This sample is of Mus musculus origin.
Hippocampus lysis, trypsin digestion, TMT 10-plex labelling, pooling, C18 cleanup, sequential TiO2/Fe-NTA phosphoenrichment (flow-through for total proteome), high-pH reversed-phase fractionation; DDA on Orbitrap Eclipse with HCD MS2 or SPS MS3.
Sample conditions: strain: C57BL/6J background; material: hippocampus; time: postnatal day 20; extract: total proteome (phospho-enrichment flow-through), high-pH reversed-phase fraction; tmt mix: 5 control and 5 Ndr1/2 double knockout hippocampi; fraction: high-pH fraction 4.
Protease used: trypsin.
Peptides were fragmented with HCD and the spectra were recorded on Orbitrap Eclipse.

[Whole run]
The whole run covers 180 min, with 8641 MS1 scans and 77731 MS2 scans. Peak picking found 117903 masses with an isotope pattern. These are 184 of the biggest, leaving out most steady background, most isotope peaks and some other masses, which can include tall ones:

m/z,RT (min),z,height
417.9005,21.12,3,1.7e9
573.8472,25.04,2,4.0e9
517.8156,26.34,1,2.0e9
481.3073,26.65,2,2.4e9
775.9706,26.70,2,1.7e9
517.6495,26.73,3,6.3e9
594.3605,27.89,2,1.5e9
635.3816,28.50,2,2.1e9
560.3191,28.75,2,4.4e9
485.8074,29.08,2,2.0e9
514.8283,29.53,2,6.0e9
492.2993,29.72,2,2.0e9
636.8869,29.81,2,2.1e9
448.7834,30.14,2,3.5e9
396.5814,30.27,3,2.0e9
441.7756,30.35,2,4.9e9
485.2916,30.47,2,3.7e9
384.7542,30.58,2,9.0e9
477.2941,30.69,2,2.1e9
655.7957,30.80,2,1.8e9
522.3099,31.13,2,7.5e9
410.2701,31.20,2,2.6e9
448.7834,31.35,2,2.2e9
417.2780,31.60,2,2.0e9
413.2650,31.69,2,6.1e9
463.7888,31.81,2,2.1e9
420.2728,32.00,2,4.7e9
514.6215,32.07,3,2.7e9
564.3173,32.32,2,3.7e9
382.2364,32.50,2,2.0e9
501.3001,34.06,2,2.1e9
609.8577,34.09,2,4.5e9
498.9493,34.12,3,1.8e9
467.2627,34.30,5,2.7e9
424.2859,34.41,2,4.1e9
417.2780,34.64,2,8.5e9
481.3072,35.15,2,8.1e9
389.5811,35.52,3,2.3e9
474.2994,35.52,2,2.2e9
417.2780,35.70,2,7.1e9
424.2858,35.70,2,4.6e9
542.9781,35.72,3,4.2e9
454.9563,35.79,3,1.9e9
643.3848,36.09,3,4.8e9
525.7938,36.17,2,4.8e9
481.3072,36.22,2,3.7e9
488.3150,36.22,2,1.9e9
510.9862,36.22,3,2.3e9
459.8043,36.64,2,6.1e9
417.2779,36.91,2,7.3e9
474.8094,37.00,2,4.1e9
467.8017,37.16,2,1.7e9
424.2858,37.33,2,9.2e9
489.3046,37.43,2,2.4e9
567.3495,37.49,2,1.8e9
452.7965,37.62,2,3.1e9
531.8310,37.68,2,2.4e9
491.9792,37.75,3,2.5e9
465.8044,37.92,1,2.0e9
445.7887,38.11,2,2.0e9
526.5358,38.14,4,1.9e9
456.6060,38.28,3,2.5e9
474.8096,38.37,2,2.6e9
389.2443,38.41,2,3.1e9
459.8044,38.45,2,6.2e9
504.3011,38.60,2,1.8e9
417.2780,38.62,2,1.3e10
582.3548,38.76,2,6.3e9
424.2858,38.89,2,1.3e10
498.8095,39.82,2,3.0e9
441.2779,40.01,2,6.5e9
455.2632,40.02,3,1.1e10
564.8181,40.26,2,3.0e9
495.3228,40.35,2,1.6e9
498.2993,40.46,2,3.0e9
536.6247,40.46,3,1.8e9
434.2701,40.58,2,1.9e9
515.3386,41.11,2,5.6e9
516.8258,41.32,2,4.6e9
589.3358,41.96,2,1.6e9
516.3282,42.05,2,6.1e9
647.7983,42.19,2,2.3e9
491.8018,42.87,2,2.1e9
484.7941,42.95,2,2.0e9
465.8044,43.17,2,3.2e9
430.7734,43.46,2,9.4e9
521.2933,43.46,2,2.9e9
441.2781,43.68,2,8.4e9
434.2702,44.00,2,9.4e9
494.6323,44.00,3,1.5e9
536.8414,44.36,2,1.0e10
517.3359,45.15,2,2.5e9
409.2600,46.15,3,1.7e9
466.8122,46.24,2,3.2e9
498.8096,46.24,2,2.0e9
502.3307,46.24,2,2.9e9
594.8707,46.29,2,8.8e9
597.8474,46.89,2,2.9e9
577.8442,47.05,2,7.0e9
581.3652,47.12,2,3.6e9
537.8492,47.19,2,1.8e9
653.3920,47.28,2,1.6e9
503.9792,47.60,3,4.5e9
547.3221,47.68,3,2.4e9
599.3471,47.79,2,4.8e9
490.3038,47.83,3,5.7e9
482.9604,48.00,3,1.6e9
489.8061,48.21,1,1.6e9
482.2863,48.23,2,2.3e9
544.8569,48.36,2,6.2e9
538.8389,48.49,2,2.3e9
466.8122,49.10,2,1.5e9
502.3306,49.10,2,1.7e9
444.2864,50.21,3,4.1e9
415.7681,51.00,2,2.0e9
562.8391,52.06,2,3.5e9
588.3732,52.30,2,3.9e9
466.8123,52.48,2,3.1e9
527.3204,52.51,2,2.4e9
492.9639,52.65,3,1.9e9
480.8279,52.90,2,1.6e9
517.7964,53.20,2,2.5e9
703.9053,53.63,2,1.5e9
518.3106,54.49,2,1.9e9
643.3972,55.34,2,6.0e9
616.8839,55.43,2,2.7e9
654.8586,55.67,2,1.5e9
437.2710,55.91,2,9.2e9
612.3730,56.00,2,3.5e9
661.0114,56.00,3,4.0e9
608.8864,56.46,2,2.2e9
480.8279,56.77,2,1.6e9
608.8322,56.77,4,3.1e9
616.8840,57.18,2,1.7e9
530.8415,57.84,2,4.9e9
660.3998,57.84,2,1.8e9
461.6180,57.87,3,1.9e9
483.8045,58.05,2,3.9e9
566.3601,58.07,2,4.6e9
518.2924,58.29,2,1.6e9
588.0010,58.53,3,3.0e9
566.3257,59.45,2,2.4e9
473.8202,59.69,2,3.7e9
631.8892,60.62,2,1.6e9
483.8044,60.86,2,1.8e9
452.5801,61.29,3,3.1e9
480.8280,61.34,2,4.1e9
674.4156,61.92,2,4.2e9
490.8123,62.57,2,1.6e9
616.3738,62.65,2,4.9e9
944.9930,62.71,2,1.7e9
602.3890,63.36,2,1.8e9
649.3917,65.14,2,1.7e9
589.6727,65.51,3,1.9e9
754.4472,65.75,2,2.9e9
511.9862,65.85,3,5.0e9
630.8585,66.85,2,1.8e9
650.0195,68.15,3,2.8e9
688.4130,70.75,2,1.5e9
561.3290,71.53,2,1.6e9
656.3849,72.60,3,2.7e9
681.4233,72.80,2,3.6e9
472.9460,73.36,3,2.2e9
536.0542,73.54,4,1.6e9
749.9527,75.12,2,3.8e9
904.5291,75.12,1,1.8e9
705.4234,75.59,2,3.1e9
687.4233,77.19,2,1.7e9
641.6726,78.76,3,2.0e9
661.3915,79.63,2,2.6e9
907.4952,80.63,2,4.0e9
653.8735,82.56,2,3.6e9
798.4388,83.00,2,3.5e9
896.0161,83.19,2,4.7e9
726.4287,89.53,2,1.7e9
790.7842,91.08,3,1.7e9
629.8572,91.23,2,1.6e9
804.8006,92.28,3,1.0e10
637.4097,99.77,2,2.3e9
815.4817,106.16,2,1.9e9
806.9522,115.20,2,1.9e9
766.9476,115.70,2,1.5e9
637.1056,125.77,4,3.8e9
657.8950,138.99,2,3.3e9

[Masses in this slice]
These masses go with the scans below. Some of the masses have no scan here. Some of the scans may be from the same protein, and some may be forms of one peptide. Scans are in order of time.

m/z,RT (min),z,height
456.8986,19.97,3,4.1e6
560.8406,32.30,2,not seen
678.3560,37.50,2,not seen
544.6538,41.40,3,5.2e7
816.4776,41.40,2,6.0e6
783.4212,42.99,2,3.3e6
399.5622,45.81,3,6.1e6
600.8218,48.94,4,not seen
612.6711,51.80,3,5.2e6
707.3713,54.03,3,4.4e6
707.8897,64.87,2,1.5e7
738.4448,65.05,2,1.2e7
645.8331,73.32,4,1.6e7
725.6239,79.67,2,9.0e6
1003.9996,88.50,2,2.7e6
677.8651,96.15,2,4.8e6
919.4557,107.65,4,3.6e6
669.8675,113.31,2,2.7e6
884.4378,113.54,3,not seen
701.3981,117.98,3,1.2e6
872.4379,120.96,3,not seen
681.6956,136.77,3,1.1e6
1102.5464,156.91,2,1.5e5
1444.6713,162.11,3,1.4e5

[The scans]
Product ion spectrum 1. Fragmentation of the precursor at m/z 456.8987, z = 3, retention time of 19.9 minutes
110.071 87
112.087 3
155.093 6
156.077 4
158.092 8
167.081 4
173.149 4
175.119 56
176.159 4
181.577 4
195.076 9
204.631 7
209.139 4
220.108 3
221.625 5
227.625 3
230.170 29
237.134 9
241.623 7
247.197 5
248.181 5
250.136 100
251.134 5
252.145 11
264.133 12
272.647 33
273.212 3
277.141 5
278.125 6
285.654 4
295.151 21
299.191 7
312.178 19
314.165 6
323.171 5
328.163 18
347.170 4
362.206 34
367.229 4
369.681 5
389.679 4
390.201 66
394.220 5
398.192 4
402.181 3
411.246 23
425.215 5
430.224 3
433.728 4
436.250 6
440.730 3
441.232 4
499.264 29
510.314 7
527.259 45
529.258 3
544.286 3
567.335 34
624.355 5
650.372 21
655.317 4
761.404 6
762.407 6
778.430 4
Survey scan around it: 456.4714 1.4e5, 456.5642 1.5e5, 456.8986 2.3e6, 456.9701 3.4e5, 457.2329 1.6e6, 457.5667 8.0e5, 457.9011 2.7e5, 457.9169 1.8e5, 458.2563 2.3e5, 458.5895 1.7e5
Peptide call: none found

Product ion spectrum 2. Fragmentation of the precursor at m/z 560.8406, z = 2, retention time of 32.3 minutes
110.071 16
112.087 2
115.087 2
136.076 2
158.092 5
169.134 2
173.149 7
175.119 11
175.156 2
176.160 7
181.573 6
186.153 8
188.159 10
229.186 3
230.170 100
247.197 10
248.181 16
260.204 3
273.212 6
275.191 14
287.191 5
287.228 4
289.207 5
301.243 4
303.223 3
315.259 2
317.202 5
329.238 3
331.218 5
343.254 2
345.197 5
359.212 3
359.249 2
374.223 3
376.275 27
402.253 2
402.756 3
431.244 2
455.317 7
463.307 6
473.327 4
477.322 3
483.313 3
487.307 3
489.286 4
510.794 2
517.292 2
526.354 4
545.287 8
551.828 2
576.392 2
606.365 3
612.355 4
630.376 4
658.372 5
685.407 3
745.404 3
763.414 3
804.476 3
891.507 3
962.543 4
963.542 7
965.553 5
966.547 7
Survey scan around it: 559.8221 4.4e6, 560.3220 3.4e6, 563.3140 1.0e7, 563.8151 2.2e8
Peptide call: [TMT6plex]-SGGNLSK[TMT6plex]
Confidence: near certain
Source protein: Kinase suppressor of Ras 2 (Ksr2, Q3UVC0)
Assigned peaks: {"376.275": "y1", "463.307": "y2", "576.392": "y3", "804.476": "y6", "317.202": "b1", "374.223": "b2", "431.244": "b3", "545.287": "b4", "658.372": "b5", "745.404": "b6", "359.249": "y1-NH3", "289.207": "a1", "517.292": "a4", "630.376": "a5", "230.170": "intact tag"}

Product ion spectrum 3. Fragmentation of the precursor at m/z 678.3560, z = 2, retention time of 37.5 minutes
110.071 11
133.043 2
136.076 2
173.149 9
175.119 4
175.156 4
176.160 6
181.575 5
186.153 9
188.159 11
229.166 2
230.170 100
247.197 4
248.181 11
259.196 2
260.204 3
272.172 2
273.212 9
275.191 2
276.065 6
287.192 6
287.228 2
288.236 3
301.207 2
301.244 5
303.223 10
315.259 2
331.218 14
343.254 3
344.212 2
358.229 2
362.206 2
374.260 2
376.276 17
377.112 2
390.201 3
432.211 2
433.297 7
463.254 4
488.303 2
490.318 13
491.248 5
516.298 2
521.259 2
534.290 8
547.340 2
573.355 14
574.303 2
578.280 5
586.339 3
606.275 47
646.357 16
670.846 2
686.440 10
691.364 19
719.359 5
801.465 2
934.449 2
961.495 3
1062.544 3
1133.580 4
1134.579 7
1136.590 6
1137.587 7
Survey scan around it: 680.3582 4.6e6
Peptide call: [TMT6plex]-TC[Carbamidomethyl]DIM[Oxidation]GGK[TMT6plex]
Confidence: very likely
Source protein: Integrin beta-8 (Itgb8, Q0VBD0)
Assigned peaks: {"376.276": "y1", "433.297": "y2", "490.318": "y3", "331.218": "b1", "491.248": "b2", "606.275": "b3", "719.359": "b4", "573.355": "y4-CH4SO", "686.440": "y5-CH4SO", "801.465": "y6-CH4SO", "961.495": "y7-CH4SO", "303.223": "a1", "463.254": "a2", "578.280": "a3", "691.364": "a4", "646.357": "precursor-CH4SO^2", "133.043": "C(cam) immonium", "230.170": "intact tag"}

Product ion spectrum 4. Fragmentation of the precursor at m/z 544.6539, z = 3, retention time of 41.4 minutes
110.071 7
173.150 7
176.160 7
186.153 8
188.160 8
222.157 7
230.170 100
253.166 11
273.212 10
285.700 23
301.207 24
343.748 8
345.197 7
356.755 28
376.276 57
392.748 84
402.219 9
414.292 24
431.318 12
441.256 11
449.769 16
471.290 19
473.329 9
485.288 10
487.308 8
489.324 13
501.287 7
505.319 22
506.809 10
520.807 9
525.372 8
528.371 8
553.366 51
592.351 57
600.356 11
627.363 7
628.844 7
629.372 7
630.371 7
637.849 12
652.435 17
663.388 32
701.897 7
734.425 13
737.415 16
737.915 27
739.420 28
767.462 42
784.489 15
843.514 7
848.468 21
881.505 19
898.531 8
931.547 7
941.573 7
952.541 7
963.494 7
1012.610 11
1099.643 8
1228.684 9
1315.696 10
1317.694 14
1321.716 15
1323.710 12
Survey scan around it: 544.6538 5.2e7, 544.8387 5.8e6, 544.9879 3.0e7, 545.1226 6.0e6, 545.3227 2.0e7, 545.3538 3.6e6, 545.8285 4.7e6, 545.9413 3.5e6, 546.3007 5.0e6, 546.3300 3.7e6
Peptide call: [TMT6plex]-ALRVDNAASEK[TMT6plex]
Confidence: near certain
Source protein: Cleavage stimulation factor subunit 2 (Cstf2, Q8BIQ5) (or a close relative)
Assigned peaks: {"376.276": "y1", "505.319": "y2", "253.166": "y2^2", "592.351": "y3", "663.388": "y4", "734.425": "y5", "848.468": "y6", "963.494": "y7", "301.207": "b1", "414.292": "b2", "285.700": "b3^2", "784.489": "b5", "392.748": "b5^2", "898.531": "b6", "449.769": "b6^2", "485.288": "b7^2", "520.807": "b8^2", "628.844": "b10^2", "487.308": "y2-H2O", "553.366": "b3-NH3", "652.435": "b4-NH3", "767.462": "b5-NH3", "881.505": "b6-NH3", "441.256": "b6-NH3^2", "952.541": "b7-NH3", "273.212": "a1", "230.170": "intact tag"}

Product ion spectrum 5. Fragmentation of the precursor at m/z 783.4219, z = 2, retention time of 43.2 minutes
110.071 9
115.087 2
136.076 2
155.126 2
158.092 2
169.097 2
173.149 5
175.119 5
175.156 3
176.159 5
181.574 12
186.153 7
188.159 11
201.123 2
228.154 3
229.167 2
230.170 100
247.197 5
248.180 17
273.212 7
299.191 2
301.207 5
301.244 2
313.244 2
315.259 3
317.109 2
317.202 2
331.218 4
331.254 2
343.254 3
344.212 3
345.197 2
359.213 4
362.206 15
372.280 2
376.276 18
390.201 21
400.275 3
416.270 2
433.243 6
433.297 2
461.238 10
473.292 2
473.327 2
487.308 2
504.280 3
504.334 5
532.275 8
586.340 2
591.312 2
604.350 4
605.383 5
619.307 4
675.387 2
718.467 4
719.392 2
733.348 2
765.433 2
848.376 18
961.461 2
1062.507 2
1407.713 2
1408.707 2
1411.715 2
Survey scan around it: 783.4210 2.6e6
Peptide call: [TMT6plex]-C[Carbamidomethyl]AASNDLTQK[TMT6plex]
Confidence: near certain
Source protein: Kinase suppressor of Ras 2 (Ksr2, Q3UVC0)
Assigned peaks: {"376.276": "y1", "504.334": "y2", "605.383": "y3", "718.467": "y4", "390.201": "b1", "461.238": "b2", "532.275": "b3", "619.307": "b4", "733.348": "b5", "848.376": "b6", "961.461": "b7", "1062.507": "b8", "487.308": "y2-NH3", "362.206": "a1", "433.243": "a2", "504.280": "a3", "591.312": "a4", "317.109": "int SND", "230.170": "intact tag"}

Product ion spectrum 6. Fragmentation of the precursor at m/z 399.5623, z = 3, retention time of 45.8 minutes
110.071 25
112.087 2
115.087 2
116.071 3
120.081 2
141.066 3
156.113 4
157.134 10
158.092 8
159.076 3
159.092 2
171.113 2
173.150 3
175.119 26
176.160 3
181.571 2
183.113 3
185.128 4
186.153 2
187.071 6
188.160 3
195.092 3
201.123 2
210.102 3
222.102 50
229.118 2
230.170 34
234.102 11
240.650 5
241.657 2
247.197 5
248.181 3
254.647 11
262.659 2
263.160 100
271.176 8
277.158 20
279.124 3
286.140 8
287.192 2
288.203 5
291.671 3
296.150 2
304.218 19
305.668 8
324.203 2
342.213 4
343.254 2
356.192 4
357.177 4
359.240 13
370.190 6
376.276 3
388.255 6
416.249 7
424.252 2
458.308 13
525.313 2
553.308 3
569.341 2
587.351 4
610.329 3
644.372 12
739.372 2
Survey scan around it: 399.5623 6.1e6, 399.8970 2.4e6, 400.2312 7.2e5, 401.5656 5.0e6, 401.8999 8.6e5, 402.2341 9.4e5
Peptide call: [TMT6plex]-WHGEVAIR
Confidence: near certain
Source protein: Kinase suppressor of Ras 2 (Ksr2, Q3UVC0) (or a close relative)
Assigned peaks: {"175.119": "y1", "288.203": "y2", "359.240": "y3", "458.308": "y4", "587.351": "y5", "644.372": "y6", "416.249": "b1", "553.308": "b2", "277.158": "b2^2", "610.329": "b3", "305.668": "b3^2", "739.372": "b4", "370.190": "b4^2", "158.092": "y1-NH3", "271.176": "y2-NH3", "342.213": "y3-NH3", "569.341": "y5-H2O", "388.255": "a1", "525.313": "a2", "286.140": "int GEV", "357.177": "int GEVA", "110.071": "H immonium", "112.087": "R-NH3 immonium", "159.092": "W immonium", "230.170": "intact tag"}

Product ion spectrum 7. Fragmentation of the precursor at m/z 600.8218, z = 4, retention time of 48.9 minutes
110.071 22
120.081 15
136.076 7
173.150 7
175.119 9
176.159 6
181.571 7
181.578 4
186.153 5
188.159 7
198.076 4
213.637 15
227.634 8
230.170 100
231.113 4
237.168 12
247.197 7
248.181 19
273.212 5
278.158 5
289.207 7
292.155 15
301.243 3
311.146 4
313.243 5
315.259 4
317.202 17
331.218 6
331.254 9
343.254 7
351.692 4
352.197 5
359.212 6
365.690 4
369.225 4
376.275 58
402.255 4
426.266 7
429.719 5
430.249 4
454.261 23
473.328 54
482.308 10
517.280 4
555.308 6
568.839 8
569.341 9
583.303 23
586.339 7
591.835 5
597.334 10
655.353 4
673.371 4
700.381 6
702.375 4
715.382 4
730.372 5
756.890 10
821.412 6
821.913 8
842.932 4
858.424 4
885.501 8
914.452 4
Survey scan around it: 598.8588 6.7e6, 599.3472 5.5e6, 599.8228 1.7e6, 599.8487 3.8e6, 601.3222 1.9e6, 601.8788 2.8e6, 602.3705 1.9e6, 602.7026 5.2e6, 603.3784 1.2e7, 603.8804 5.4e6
Peptide call: [TMT6plex]-SHEFQLGNRVDEANTPK[TMT6plex]
Confidence: near certain
Source protein: Kinase suppressor of Ras 2 (Ksr2, Q3UVC0)
Assigned peaks: {"376.275": "y1", "473.328": "y2", "237.168": "y2^2", "715.382": "y11^2", "317.202": "b1", "454.261": "b2", "227.634": "b2^2", "583.303": "b3", "292.155": "b3^2", "730.372": "b4", "365.690": "b4^2", "858.424": "b5", "429.719": "b5^2", "756.890": "b11^2", "821.412": "b12^2", "289.207": "a1", "426.266": "a2", "555.308": "a3", "702.375": "a4", "110.071": "H immonium", "120.081": "F immonium", "230.170": "intact tag", "821.913": "b12^2 isotope"}

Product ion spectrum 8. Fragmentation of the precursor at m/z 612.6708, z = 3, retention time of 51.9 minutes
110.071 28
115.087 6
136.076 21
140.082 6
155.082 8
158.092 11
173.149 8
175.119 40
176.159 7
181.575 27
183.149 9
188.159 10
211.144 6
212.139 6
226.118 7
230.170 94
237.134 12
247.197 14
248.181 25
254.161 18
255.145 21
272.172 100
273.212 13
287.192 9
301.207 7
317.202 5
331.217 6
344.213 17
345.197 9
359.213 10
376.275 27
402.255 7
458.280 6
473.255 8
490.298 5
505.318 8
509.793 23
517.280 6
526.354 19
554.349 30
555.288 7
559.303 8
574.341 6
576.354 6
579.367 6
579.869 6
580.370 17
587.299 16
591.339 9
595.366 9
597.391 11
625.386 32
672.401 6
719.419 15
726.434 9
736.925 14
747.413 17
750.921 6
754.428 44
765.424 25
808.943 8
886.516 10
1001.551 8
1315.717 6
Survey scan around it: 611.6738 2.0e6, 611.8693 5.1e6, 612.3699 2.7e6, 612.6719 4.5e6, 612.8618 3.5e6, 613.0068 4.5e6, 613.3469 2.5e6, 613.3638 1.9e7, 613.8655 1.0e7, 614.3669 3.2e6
Peptide call: [TMT6plex]-GGPLAEPRPLM[Oxidation]AEPR
Confidence: near certain
Source protein: Cleavage stimulation factor subunit 2 (Cstf2, Q8BIQ5)
Assigned peaks: {"175.119": "y1", "272.172": "y2", "287.192": "b1", "344.213": "b2", "554.349": "b4", "625.386": "b5", "754.428": "b6", "158.092": "y1-NH3", "254.161": "y2-H2O", "255.145": "y2-NH3", "555.288": "y5-CH4SO", "765.424": "y7-CH4SO", "526.354": "a4", "597.391": "a5", "726.434": "a6", "591.339": "precursor-CH4SO^3", "230.170": "intact tag"}

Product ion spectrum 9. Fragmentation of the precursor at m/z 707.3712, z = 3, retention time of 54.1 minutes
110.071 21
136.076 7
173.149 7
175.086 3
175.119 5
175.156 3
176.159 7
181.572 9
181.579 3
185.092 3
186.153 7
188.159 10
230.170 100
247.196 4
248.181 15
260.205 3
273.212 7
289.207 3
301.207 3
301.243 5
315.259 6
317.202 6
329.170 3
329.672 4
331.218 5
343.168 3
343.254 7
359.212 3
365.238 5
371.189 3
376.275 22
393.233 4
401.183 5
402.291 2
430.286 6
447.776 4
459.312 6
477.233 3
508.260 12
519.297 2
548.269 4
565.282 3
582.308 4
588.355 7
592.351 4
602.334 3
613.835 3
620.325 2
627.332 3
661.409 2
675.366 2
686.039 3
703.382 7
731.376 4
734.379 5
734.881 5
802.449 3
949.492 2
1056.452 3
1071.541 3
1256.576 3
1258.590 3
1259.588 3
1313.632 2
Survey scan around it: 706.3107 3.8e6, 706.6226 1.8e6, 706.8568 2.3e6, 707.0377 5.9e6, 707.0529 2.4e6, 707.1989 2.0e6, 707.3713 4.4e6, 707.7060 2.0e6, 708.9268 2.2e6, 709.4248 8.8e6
Peptide call: no reliable match

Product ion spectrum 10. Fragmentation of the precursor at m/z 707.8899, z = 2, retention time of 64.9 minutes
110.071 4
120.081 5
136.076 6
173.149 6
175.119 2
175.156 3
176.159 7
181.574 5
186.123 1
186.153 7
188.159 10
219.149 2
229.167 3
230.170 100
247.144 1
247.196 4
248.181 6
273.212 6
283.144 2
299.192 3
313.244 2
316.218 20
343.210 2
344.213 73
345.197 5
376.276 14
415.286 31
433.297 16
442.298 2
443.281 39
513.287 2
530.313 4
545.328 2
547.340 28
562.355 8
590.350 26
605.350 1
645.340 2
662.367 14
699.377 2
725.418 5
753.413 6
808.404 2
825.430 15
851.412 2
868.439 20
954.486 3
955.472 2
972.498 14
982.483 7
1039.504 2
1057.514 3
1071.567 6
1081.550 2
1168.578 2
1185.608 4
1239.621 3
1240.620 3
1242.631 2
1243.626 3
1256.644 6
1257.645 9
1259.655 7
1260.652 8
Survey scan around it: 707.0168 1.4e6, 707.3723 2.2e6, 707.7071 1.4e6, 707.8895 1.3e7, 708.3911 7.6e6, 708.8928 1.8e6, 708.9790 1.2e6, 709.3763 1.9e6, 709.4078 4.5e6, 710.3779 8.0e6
Peptide call: [TMT6plex]-NVFYDNGK[TMT6plex]
Confidence: near certain
Source protein: Kinase suppressor of Ras 2 (Ksr2, Q3UVC0) (or a close relative)
Assigned peaks: {"376.276": "y1", "433.297": "y2", "547.340": "y3", "662.367": "y4", "825.430": "y5", "972.498": "y6", "1071.567": "y7", "344.213": "b1", "443.281": "b2", "590.350": "b3", "753.413": "b4", "868.439": "b5", "982.483": "b6", "1039.504": "b7", "530.313": "y3-NH3", "645.340": "y4-NH3", "808.404": "y5-NH3", "954.486": "y6-H2O", "955.472": "y6-NH3", "851.412": "b5-NH3", "316.218": "a1", "415.286": "a2", "562.355": "a3", "725.418": "a4", "699.377": "precursor-NH3^2", "219.149": "int VF-CO", "247.144": "int VF", "120.081": "F immonium", "136.076": "Y immonium", "230.170": "intact tag"}

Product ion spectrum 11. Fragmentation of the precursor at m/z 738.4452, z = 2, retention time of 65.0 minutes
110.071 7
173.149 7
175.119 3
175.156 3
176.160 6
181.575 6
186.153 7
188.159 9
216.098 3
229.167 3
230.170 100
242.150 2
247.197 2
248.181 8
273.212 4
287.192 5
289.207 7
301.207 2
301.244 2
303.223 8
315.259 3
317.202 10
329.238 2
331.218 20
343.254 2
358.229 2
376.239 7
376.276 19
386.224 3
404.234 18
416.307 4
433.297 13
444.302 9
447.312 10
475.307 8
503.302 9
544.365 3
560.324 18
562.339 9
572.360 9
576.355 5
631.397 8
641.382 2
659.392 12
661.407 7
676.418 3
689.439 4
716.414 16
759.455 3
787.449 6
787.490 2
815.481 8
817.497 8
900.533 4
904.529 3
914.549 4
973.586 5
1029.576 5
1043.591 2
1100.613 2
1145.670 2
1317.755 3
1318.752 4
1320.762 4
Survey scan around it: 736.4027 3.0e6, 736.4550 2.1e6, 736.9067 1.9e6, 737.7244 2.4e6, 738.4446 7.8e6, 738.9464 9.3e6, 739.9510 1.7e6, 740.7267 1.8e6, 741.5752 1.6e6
Peptide call: [TMT6plex]-SSVGVGVVEGK[TMT6plex]
Confidence: near certain
Source protein: Kelch-like protein 3 (Klhl3, E0CZ16)
Assigned peaks: {"376.276": "y1", "433.297": "y2", "562.339": "y3", "661.407": "y4", "817.497": "y6", "973.586": "y8", "317.202": "b1", "404.234": "b2", "503.302": "b3", "560.324": "b4", "659.392": "b5", "716.414": "b6", "815.481": "b7", "914.549": "b8", "1043.591": "b9", "1100.613": "b10", "386.224": "b2-H2O", "641.382": "b5-H2O", "289.207": "a1", "376.239": "a2", "475.307": "a3", "631.397": "a5", "787.490": "a7", "230.170": "intact tag"}

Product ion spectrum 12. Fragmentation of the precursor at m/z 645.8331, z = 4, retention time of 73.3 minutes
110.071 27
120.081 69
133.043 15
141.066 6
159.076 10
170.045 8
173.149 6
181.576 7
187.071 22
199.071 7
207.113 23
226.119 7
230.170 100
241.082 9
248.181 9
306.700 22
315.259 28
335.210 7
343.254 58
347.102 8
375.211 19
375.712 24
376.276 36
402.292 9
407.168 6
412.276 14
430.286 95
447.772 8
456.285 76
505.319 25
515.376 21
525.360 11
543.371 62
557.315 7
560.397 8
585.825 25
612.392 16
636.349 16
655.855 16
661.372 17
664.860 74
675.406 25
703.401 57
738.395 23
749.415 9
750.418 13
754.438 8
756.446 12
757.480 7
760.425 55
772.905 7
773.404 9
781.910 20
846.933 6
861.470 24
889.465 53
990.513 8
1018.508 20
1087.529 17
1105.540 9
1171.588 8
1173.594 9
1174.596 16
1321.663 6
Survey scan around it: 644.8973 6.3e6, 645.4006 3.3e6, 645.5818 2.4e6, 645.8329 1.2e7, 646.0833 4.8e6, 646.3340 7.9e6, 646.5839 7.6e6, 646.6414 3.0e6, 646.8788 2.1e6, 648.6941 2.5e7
Peptide call: [TMT6plex]-LSLC[Carbamidomethyl]GEESFGTGSDHIREK[TMT6plex]
Confidence: near certain
Source protein: Phosphoglucomutase-1 (Pgm1, Q9D0F9)
Assigned peaks: {"376.276": "y1", "505.319": "y2", "456.285": "y5^2", "557.315": "y7^2", "585.825": "y8^2", "636.349": "y9^2", "664.860": "y10^2", "738.395": "y11^2", "781.910": "y12^2", "343.254": "b1", "430.286": "b2", "543.371": "b3", "703.401": "b4", "760.425": "b5", "889.465": "b6", "1018.508": "b7", "1105.540": "b8", "757.480": "y4-NH3", "447.772": "y5-NH3^2", "655.855": "y10-H2O^2", "772.905": "y12-H2O^2", "773.404": "y12-NH3^2", "412.276": "b2-H2O", "525.360": "b3-H2O", "1087.529": "b8-H2O", "315.259": "a1", "402.292": "a2", "515.376": "a3", "675.406": "a4", "861.470": "a6", "990.513": "a7", "141.066": "int GT-H2O", "159.076": "int GT", "187.071": "int GE", "347.102": "int C[Carbamidomethyl]GE", "110.071": "H immonium", "120.081": "F immonium", "133.043": "C(cam) immonium", "230.170": "intact tag"}

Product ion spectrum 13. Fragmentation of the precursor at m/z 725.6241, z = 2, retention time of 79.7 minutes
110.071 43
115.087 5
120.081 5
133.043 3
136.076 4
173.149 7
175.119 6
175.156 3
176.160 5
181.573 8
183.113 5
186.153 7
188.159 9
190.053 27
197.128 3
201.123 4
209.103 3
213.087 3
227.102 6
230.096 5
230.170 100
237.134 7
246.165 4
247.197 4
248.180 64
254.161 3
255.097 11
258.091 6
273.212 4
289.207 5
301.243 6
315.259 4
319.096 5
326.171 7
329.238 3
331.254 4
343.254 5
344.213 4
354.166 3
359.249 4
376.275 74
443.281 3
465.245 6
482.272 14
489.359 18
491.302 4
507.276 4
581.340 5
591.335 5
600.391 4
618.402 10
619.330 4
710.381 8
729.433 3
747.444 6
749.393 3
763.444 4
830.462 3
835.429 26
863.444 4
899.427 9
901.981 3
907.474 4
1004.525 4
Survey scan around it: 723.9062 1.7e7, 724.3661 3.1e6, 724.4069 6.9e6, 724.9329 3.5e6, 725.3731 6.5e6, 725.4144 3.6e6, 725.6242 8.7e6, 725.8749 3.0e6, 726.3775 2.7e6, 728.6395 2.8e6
Peptide call: unassigned

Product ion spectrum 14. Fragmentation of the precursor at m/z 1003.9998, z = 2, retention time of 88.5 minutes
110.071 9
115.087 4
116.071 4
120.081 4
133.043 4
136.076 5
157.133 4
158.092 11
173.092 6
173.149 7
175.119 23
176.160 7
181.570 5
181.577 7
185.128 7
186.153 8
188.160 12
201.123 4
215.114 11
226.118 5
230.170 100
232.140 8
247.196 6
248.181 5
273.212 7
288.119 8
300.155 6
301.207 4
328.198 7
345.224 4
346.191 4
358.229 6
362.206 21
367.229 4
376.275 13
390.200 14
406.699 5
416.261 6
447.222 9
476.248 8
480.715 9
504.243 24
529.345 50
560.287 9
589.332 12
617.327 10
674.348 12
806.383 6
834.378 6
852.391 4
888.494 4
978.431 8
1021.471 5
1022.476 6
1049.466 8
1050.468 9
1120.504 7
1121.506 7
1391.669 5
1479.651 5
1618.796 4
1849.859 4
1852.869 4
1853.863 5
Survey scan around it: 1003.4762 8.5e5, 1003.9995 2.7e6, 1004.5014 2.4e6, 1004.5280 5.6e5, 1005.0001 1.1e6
Peptide call: [TMT6plex]-C[Carbamidomethyl]GGLGC[Carbamidomethyl]SGAAATADLALGR
Confidence: near certain
Source protein: Laminin subunit beta-2 (Lamb2, Q61292)
Assigned peaks: {"175.119": "y1", "232.140": "y2", "345.224": "y3", "416.261": "y4", "529.345": "y5", "390.200": "b1", "447.222": "b2", "504.243": "b3", "617.327": "b4", "674.348": "b5", "834.378": "b6", "978.431": "b8", "1049.466": "b9", "1120.504": "b10", "158.092": "y1-NH3", "215.114": "y2-NH3", "328.198": "y3-NH3", "362.206": "a1", "476.248": "a3", "589.332": "a4", "806.383": "a6", "1021.471": "a9", "157.133": "int LA-CO", "173.092": "int AT", "185.128": "int LA", "288.119": "int TAD", "300.155": "int ADL", "133.043": "C(cam) immonium", "230.170": "intact tag", "1022.476": "a9 isotope", "1050.468": "b9 isotope", "1121.506": "b10 isotope"}

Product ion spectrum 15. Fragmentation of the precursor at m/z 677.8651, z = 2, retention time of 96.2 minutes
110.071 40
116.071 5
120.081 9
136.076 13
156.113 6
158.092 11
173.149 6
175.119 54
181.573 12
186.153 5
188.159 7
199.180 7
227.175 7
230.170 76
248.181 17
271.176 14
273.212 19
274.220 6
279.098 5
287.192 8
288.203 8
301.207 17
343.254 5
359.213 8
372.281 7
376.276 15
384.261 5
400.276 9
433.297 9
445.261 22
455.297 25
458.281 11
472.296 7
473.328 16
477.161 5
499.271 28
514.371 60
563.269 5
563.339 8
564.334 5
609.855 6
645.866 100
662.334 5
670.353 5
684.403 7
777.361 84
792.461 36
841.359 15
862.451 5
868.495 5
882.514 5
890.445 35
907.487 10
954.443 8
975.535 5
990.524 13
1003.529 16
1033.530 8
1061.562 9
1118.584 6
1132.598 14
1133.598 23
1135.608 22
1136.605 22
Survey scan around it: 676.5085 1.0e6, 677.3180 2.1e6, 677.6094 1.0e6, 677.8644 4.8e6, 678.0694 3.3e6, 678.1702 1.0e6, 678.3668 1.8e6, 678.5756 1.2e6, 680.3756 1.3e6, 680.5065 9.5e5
Peptide call: [TMT6plex]-AM[Oxidation]DYDLLLR
Confidence: near certain
Source protein: Laminin subunit beta-2 (Lamb2, Q61292)
Assigned peaks: {"175.119": "y1", "288.203": "y2", "514.371": "y4", "792.461": "y6", "907.487": "y7", "301.207": "b1", "563.269": "b3", "841.359": "b5", "954.443": "b6", "158.092": "y1-NH3", "271.176": "y2-NH3", "384.261": "y3-NH3", "990.524": "y8-CH4SO", "499.271": "b3-CH4SO", "662.334": "b4-CH4SO", "777.361": "b5-CH4SO", "890.445": "b6-CH4SO", "1003.529": "b7-CH4SO", "273.212": "a1", "645.866": "precursor-CH4SO^2", "136.076": "Y immonium", "230.170": "intact tag"}

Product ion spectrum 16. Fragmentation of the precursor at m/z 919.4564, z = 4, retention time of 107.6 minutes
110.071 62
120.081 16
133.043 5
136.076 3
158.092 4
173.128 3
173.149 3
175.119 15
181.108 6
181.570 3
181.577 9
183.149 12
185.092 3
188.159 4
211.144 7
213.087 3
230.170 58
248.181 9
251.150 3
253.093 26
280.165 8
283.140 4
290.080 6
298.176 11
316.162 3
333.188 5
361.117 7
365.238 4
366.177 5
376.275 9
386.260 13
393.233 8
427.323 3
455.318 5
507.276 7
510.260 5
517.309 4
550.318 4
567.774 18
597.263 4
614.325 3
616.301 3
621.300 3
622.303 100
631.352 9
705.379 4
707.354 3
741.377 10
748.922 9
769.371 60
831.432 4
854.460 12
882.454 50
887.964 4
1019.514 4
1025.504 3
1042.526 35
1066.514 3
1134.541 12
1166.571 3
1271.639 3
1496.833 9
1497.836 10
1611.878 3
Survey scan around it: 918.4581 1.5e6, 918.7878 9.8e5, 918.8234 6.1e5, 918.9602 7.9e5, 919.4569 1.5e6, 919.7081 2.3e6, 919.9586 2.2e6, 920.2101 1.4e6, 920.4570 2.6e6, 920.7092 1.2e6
Peptide call: [TMT6plex]-YNDFLHDPLSLC[Carbamidomethyl]EAC[Carbamidomethyl]NPK[TMT6plex]PNAENAISAR
Confidence: near certain
Source protein: Putative phospholipase B-like 2 (Plbd2, Q3TCN2)
Assigned peaks: {"175.119": "y1", "333.188": "y3", "517.309": "y5", "631.352": "y6", "831.432": "y8", "1042.526": "y10", "1496.833": "y12", "748.922": "y12^2", "393.233": "b1", "507.276": "b2", "622.303": "b3", "769.371": "b4", "882.454": "b5", "1019.514": "b6", "510.260": "b6^2", "1134.541": "b7", "567.774": "b7^2", "616.301": "b8^2", "158.092": "y1-NH3", "316.162": "y3-NH3", "614.325": "y6-NH3", "1025.504": "y10-NH3", "707.354": "b10-H2O^2", "365.238": "a1", "741.377": "a4", "854.460": "a5", "183.149": "int PL-CO", "185.092": "int DP-CO", "211.144": "int PL", "213.087": "int DP", "251.150": "int LH", "253.093": "int HD", "280.165": "int PLS-H2O", "283.140": "int PNA", "290.080": "int C[Carbamidomethyl]E", "298.176": "int PLS", "361.117": "int C[Carbamidomethyl]EA", "366.177": "int LHD", "427.323": "int PK[TMT6plex]-CO", "455.318": "int PK[TMT6plex]", "597.263": "int PNAENA", "110.071": "H immonium", "120.081": "F immonium", "133.043": "C(cam) immonium", "136.076": "Y immonium", "230.170": "intact tag", "1497.836": "y12 isotope"}

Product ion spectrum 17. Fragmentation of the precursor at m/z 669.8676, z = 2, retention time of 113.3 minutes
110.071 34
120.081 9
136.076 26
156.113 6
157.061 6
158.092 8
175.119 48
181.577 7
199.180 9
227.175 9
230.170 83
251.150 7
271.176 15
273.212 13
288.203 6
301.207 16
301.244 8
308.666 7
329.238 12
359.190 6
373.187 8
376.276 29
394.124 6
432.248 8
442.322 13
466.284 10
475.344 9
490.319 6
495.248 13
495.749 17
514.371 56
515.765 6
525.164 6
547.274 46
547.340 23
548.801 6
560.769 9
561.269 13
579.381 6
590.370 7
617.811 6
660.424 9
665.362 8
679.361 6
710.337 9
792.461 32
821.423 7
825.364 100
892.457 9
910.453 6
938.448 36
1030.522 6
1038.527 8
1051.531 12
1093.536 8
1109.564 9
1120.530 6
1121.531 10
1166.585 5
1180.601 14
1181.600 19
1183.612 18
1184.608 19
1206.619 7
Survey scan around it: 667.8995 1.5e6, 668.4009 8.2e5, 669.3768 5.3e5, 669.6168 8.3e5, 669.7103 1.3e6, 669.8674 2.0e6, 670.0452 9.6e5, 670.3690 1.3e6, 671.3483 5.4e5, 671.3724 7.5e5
Compared with scan 15, the neutral mass is about 15.99 Da lighter. Shared peaks include that scan's b1, y1, y2, y4 and y6. Shifted by that mass: scan 15's b3 to 547.274, b5 to 825.364, b6 to 938.448.
Peptide call: [TMT6plex]-AMDYDLLLR
Confidence: near certain
Source protein: Laminin subunit beta-2 (Lamb2, Q61292)
Assigned peaks: {"175.119": "y1", "288.203": "y2", "514.371": "y4", "792.461": "y6", "1038.527": "y8", "301.207": "b1", "432.248": "b2", "547.274": "b3", "710.337": "b4", "825.364": "b5", "938.448": "b6", "1051.531": "b7", "158.092": "y1-NH3", "271.176": "y2-NH3", "273.212": "a1", "910.453": "a6", "199.180": "int LL-CO", "227.175": "int LL", "394.124": "int DYD", "525.164": "int MDYD", "136.076": "Y immonium", "230.170": "intact tag"}

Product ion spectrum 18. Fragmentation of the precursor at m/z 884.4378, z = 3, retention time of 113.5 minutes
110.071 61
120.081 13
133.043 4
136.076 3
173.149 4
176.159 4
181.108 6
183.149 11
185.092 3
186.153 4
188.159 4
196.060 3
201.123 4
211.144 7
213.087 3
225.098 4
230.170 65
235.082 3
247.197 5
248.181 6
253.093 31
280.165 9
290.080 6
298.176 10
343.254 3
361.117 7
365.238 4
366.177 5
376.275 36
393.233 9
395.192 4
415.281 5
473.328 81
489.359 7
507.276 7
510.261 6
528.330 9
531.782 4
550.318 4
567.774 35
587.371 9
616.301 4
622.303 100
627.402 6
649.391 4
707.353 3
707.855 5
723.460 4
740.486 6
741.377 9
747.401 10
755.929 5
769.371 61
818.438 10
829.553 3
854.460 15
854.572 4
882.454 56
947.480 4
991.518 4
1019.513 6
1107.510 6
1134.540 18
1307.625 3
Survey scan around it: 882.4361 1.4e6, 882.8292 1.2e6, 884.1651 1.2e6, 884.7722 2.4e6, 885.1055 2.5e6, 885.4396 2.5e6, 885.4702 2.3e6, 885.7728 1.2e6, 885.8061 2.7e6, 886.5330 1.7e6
Compared with scan 16, the neutral mass is about 1023.50 Da lighter. The peaks in common include that scan's b3, b4, b5, b6, b6^2, b7, b7^2 and b8^2. Shifted by that mass: scan 16's y12 to 473.328 (y2 here).
Peptide call: [TMT6plex]-YNDFLHDPLSLC[Carbamidomethyl]EAC[Carbamidomethyl]NPK[TMT6plex]
Confidence: near certain
Source protein: Putative phospholipase B-like 2 (Plbd2, Q3TCN2)
Assigned peaks: {"376.275": "y1", "473.328": "y2", "587.371": "y3", "747.401": "y4", "818.438": "y5", "947.480": "y6", "1107.510": "y7", "1307.625": "y9", "393.233": "b1", "507.276": "b2", "622.303": "b3", "769.371": "b4", "882.454": "b5", "1019.513": "b6", "510.261": "b6^2", "1134.540": "b7", "567.774": "b7^2", "616.301": "b8^2", "707.353": "b10-H2O^2", "365.238": "a1", "741.377": "a4", "854.460": "a5", "991.518": "a6", "183.149": "int PL-CO", "185.092": "int DP-CO", "201.123": "int LS", "211.144": "int PL", "213.087": "int DP", "225.098": "int HD-CO", "253.093": "int HD", "280.165": "int PLS-H2O", "290.080": "int C[Carbamidomethyl]E", "298.176": "int PLS", "361.117": "int C[Carbamidomethyl]EA", "366.177": "int LHD", "110.071": "H immonium", "120.081": "F immonium", "133.043": "C(cam) immonium", "136.076": "Y immonium", "230.170": "intact tag", "707.855": "b10-H2O^2 isotope"}

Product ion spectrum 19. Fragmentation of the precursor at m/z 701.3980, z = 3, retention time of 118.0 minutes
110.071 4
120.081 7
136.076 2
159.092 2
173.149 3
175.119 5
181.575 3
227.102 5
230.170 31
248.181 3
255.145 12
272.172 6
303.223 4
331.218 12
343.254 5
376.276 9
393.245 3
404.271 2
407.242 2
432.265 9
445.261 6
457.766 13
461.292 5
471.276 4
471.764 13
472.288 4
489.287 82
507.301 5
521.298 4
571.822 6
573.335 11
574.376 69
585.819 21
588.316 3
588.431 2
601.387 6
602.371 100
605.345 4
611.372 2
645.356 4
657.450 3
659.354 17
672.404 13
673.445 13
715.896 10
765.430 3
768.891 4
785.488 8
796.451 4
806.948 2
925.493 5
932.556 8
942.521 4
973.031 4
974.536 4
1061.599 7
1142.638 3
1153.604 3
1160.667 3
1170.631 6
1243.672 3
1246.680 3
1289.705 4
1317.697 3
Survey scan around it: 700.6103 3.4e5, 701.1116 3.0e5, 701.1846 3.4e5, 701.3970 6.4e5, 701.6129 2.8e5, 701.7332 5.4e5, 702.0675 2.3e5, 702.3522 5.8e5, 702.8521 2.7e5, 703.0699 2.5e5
Peptide call: [TMT6plex]-LREGQEVEFLVTSLPR
Confidence: near certain
Source protein: Laminin subunit beta-2 (Lamb2, Q61292)
Assigned peaks: {"175.119": "y1", "272.172": "y2", "472.288": "y4", "573.335": "y5", "672.404": "y6", "785.488": "y7", "393.245": "y7^2", "932.556": "y8", "1061.599": "y9", "1160.667": "y10", "1289.705": "y11", "645.356": "y11^2", "343.254": "b1", "407.242": "b5^2", "942.521": "b6", "471.764": "b6^2", "521.298": "b7^2", "1170.631": "b8", "585.819": "b8^2", "1317.697": "b9", "659.354": "b9^2", "715.896": "b10^2", "765.430": "b11^2", "255.145": "y2-NH3", "611.372": "b3-NH3", "796.451": "b5-NH3", "925.493": "b6-NH3", "1153.604": "b8-NH3", "806.948": "b12-H2O^2", "1142.638": "a8", "120.081": "F immonium", "230.170": "intact tag"}

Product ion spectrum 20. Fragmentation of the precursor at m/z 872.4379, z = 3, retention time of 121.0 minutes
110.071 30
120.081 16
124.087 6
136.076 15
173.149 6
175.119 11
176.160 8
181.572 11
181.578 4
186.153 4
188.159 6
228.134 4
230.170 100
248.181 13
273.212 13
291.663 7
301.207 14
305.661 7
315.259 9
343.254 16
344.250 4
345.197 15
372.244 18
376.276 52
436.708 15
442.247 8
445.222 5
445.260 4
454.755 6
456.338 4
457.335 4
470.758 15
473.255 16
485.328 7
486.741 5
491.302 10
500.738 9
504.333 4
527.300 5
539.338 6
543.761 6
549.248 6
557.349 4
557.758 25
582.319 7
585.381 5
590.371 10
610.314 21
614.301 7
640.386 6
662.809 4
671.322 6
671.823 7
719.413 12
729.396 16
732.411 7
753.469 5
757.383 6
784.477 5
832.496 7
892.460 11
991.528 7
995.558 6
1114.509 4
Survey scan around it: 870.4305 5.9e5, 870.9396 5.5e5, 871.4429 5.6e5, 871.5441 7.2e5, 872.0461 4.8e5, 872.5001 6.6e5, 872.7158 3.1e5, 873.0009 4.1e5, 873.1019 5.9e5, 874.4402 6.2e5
Peptide call: not identified

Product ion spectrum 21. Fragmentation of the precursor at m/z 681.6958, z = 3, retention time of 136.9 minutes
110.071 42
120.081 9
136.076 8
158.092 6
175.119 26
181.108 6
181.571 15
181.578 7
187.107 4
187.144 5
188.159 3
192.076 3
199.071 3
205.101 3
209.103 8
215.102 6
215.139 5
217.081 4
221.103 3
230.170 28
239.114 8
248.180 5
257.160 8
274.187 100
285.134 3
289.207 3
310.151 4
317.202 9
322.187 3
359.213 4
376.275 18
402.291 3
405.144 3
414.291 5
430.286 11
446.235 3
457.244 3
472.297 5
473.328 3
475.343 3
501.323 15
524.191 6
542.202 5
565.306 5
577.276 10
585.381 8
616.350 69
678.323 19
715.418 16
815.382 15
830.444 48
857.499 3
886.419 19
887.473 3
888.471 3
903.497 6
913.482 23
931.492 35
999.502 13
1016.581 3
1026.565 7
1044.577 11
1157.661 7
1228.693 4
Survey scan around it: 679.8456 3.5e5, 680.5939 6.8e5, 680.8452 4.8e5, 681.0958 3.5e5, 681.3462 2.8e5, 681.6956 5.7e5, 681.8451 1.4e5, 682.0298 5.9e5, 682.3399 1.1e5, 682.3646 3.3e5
Peptide call: [TMT6plex]-SLADVDTILAHTMGDVR
Confidence: near certain
Source protein: Laminin subunit beta-2 (Lamb2, Q61292)
Assigned peaks: {"175.119": "y1", "274.187": "y2", "446.235": "y4", "577.276": "y5", "678.323": "y6", "815.382": "y7", "886.419": "y8", "999.502": "y9", "317.202": "b1", "430.286": "b2", "501.323": "b3", "616.350": "b4", "715.418": "b5", "830.444": "b6", "931.492": "b7", "1044.577": "b8", "1157.661": "b9", "1228.693": "b10", "158.092": "y1-NH3", "257.160": "y2-NH3", "913.482": "b7-H2O", "1026.565": "b8-H2O", "289.207": "a1", "402.291": "a2", "473.328": "a3", "903.497": "a7", "1016.581": "a8", "181.108": "int AH-CO", "187.107": "int DV-CO", "187.144": "int TI-CO", "199.071": "int DT-H2O", "209.103": "int AH", "215.102": "int DV", "215.139": "int TI", "217.081": "int DT", "221.103": "int HT-H2O", "239.114": "int HT", "310.151": "int AHT", "322.187": "int LAH", "405.144": "int TMGD", "110.071": "H immonium", "230.170": "intact tag"}

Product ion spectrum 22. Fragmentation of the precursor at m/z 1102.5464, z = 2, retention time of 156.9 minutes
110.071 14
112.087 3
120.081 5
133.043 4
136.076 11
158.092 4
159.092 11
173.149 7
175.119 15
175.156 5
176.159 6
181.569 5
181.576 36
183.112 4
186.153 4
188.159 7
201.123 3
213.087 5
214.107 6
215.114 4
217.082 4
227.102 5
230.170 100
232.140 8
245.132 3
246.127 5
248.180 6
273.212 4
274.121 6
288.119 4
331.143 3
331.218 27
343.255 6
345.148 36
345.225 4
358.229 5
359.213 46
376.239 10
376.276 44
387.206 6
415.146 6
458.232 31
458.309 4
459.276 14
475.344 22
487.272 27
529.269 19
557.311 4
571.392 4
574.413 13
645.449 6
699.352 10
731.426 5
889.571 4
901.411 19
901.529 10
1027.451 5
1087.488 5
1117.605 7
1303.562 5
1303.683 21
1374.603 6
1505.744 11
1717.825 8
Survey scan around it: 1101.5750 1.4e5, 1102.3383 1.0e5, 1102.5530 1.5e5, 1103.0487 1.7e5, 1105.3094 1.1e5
Peptide call: [TMT6plex]-EQPDSDWSEAVC[Carbamidomethyl]LLIGR
Confidence: near certain
Source protein: Anaphase-promoting complex subunit 1 (Anapc1, P53995)
Assigned peaks: {"175.119": "y1", "232.140": "y2", "345.225": "y3", "458.309": "y4", "571.392": "y5", "731.426": "y6", "901.529": "y8", "1117.605": "y10", "1303.683": "y11", "1505.744": "y13", "1717.825": "y15", "359.213": "b1", "487.272": "b2", "699.352": "b4", "901.411": "b6", "1087.488": "b7", "1303.562": "b9", "1374.603": "b10", "158.092": "y1-NH3", "215.114": "y2-NH3", "331.218": "a1", "459.276": "a2", "288.119": "int SEA", "331.143": "int AVC[Carbamidomethyl]", "387.206": "int C[Carbamidomethyl]LL", "415.146": "int PDSD", "112.087": "R-NH3 immonium", "133.043": "C(cam) immonium", "159.092": "W immonium", "230.170": "intact tag"}

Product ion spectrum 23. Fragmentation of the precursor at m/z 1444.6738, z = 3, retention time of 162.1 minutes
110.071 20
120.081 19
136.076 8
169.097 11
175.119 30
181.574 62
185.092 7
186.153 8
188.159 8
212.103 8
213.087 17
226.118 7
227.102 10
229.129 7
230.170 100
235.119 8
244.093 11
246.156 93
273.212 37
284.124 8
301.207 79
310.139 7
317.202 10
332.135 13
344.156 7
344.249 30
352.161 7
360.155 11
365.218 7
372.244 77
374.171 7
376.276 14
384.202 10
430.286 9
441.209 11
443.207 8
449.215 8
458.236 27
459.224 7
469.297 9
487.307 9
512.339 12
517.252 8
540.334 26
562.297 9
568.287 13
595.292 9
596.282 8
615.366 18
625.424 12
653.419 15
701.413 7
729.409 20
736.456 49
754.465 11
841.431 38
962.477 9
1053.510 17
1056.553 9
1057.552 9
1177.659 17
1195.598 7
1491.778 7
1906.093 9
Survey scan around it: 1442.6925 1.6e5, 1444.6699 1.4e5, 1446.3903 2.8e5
Peptide call: no confident match

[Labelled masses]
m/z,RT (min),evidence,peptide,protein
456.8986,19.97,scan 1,not assigned,-
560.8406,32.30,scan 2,[TMT6plex]-SGGNLSK[TMT6plex],Ksr2
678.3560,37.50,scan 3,[TMT6plex]-TC[Carbamidomethyl]DIM[Oxidation]GGK[TMT6plex],Itgb8
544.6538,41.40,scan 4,[TMT6plex]-ALRVDNAASEK[TMT6plex],Cstf2 (or a close relative)
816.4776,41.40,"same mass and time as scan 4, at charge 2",[TMT6plex]-ALRVDNAASEK[TMT6plex],Cstf2 (or a close relative)
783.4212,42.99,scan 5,[TMT6plex]-C[Carbamidomethyl]AASNDLTQK[TMT6plex],Ksr2
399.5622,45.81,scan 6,[TMT6plex]-WHGEVAIR,Ksr2 (or a close relative)
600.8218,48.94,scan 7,[TMT6plex]-SHEFQLGNRVDEANTPK[TMT6plex],Ksr2
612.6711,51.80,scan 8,[TMT6plex]-GGPLAEPRPLM[Oxidation]AEPR,Cstf2
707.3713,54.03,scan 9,not assigned,-
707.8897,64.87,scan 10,[TMT6plex]-NVFYDNGK[TMT6plex],Ksr2 (or a close relative)
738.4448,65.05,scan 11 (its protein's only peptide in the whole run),[TMT6plex]-SSVGVGVVEGK[TMT6plex],Klhl3 (rests on one peptide)
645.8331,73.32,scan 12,[TMT6plex]-LSLC[Carbamidomethyl]GEESFGTGSDHIREK[TMT6plex],Pgm1
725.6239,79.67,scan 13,not assigned,-
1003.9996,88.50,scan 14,[TMT6plex]-C[Carbamidomethyl]GGLGC[Carbamidomethyl]SGAAATADLALGR,Lamb2
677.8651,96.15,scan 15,[TMT6plex]-AM[Oxidation]DYDLLLR,Lamb2
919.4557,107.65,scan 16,[TMT6plex]-YNDFLHDPLSLC[Carbamidomethyl]EAC[Carbamidomethyl]NPK[TMT6plex]PNAENAISAR,Plbd2
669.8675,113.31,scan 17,[TMT6plex]-AMDYDLLLR,Lamb2
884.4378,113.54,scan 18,[TMT6plex]-YNDFLHDPLSLC[Carbamidomethyl]EAC[Carbamidomethyl]NPK[TMT6plex],Plbd2
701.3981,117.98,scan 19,[TMT6plex]-LREGQEVEFLVTSLPR,Lamb2
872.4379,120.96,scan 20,not assigned,-
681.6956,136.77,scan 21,[TMT6plex]-SLADVDTILAHTMGDVR,Lamb2
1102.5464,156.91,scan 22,[TMT6plex]-EQPDSDWSEAVC[Carbamidomethyl]LLIGR,Anapc1
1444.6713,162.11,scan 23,not assigned,-

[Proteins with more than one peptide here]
- Scans 2, 5, 6, 7 and 10: 5 peptides of Kinase suppressor of Ras 2 (Ksr2, Q3UVC0). These scans cover residues 45-54, 157-163, 314-330, 686-693 and 792-799 of its 951 residues. 2 of the peptides could also come from a close relative.
- Scans 4 and 8: 2 peptides of Cleavage stimulation factor subunit 2 (Cstf2, Q8BIQ5). These scans cover residues 86-96 and 377-391 of its 580 residues. 1 of the peptides could also come from a close relative.
- Scans 14, 15, 17, 19 and 21: 4 peptides of Laminin subunit beta-2 (Lamb2, Q61292). These scans cover residues 605-629, 1438-1456 and 1566-1582 of its 1799 residues.
- Scans 16 and 18: 2 peptides of Putative phospholipase B-like 2 (Plbd2, Q3TCN2). These scans cover residues 486-513 of its 594 residues.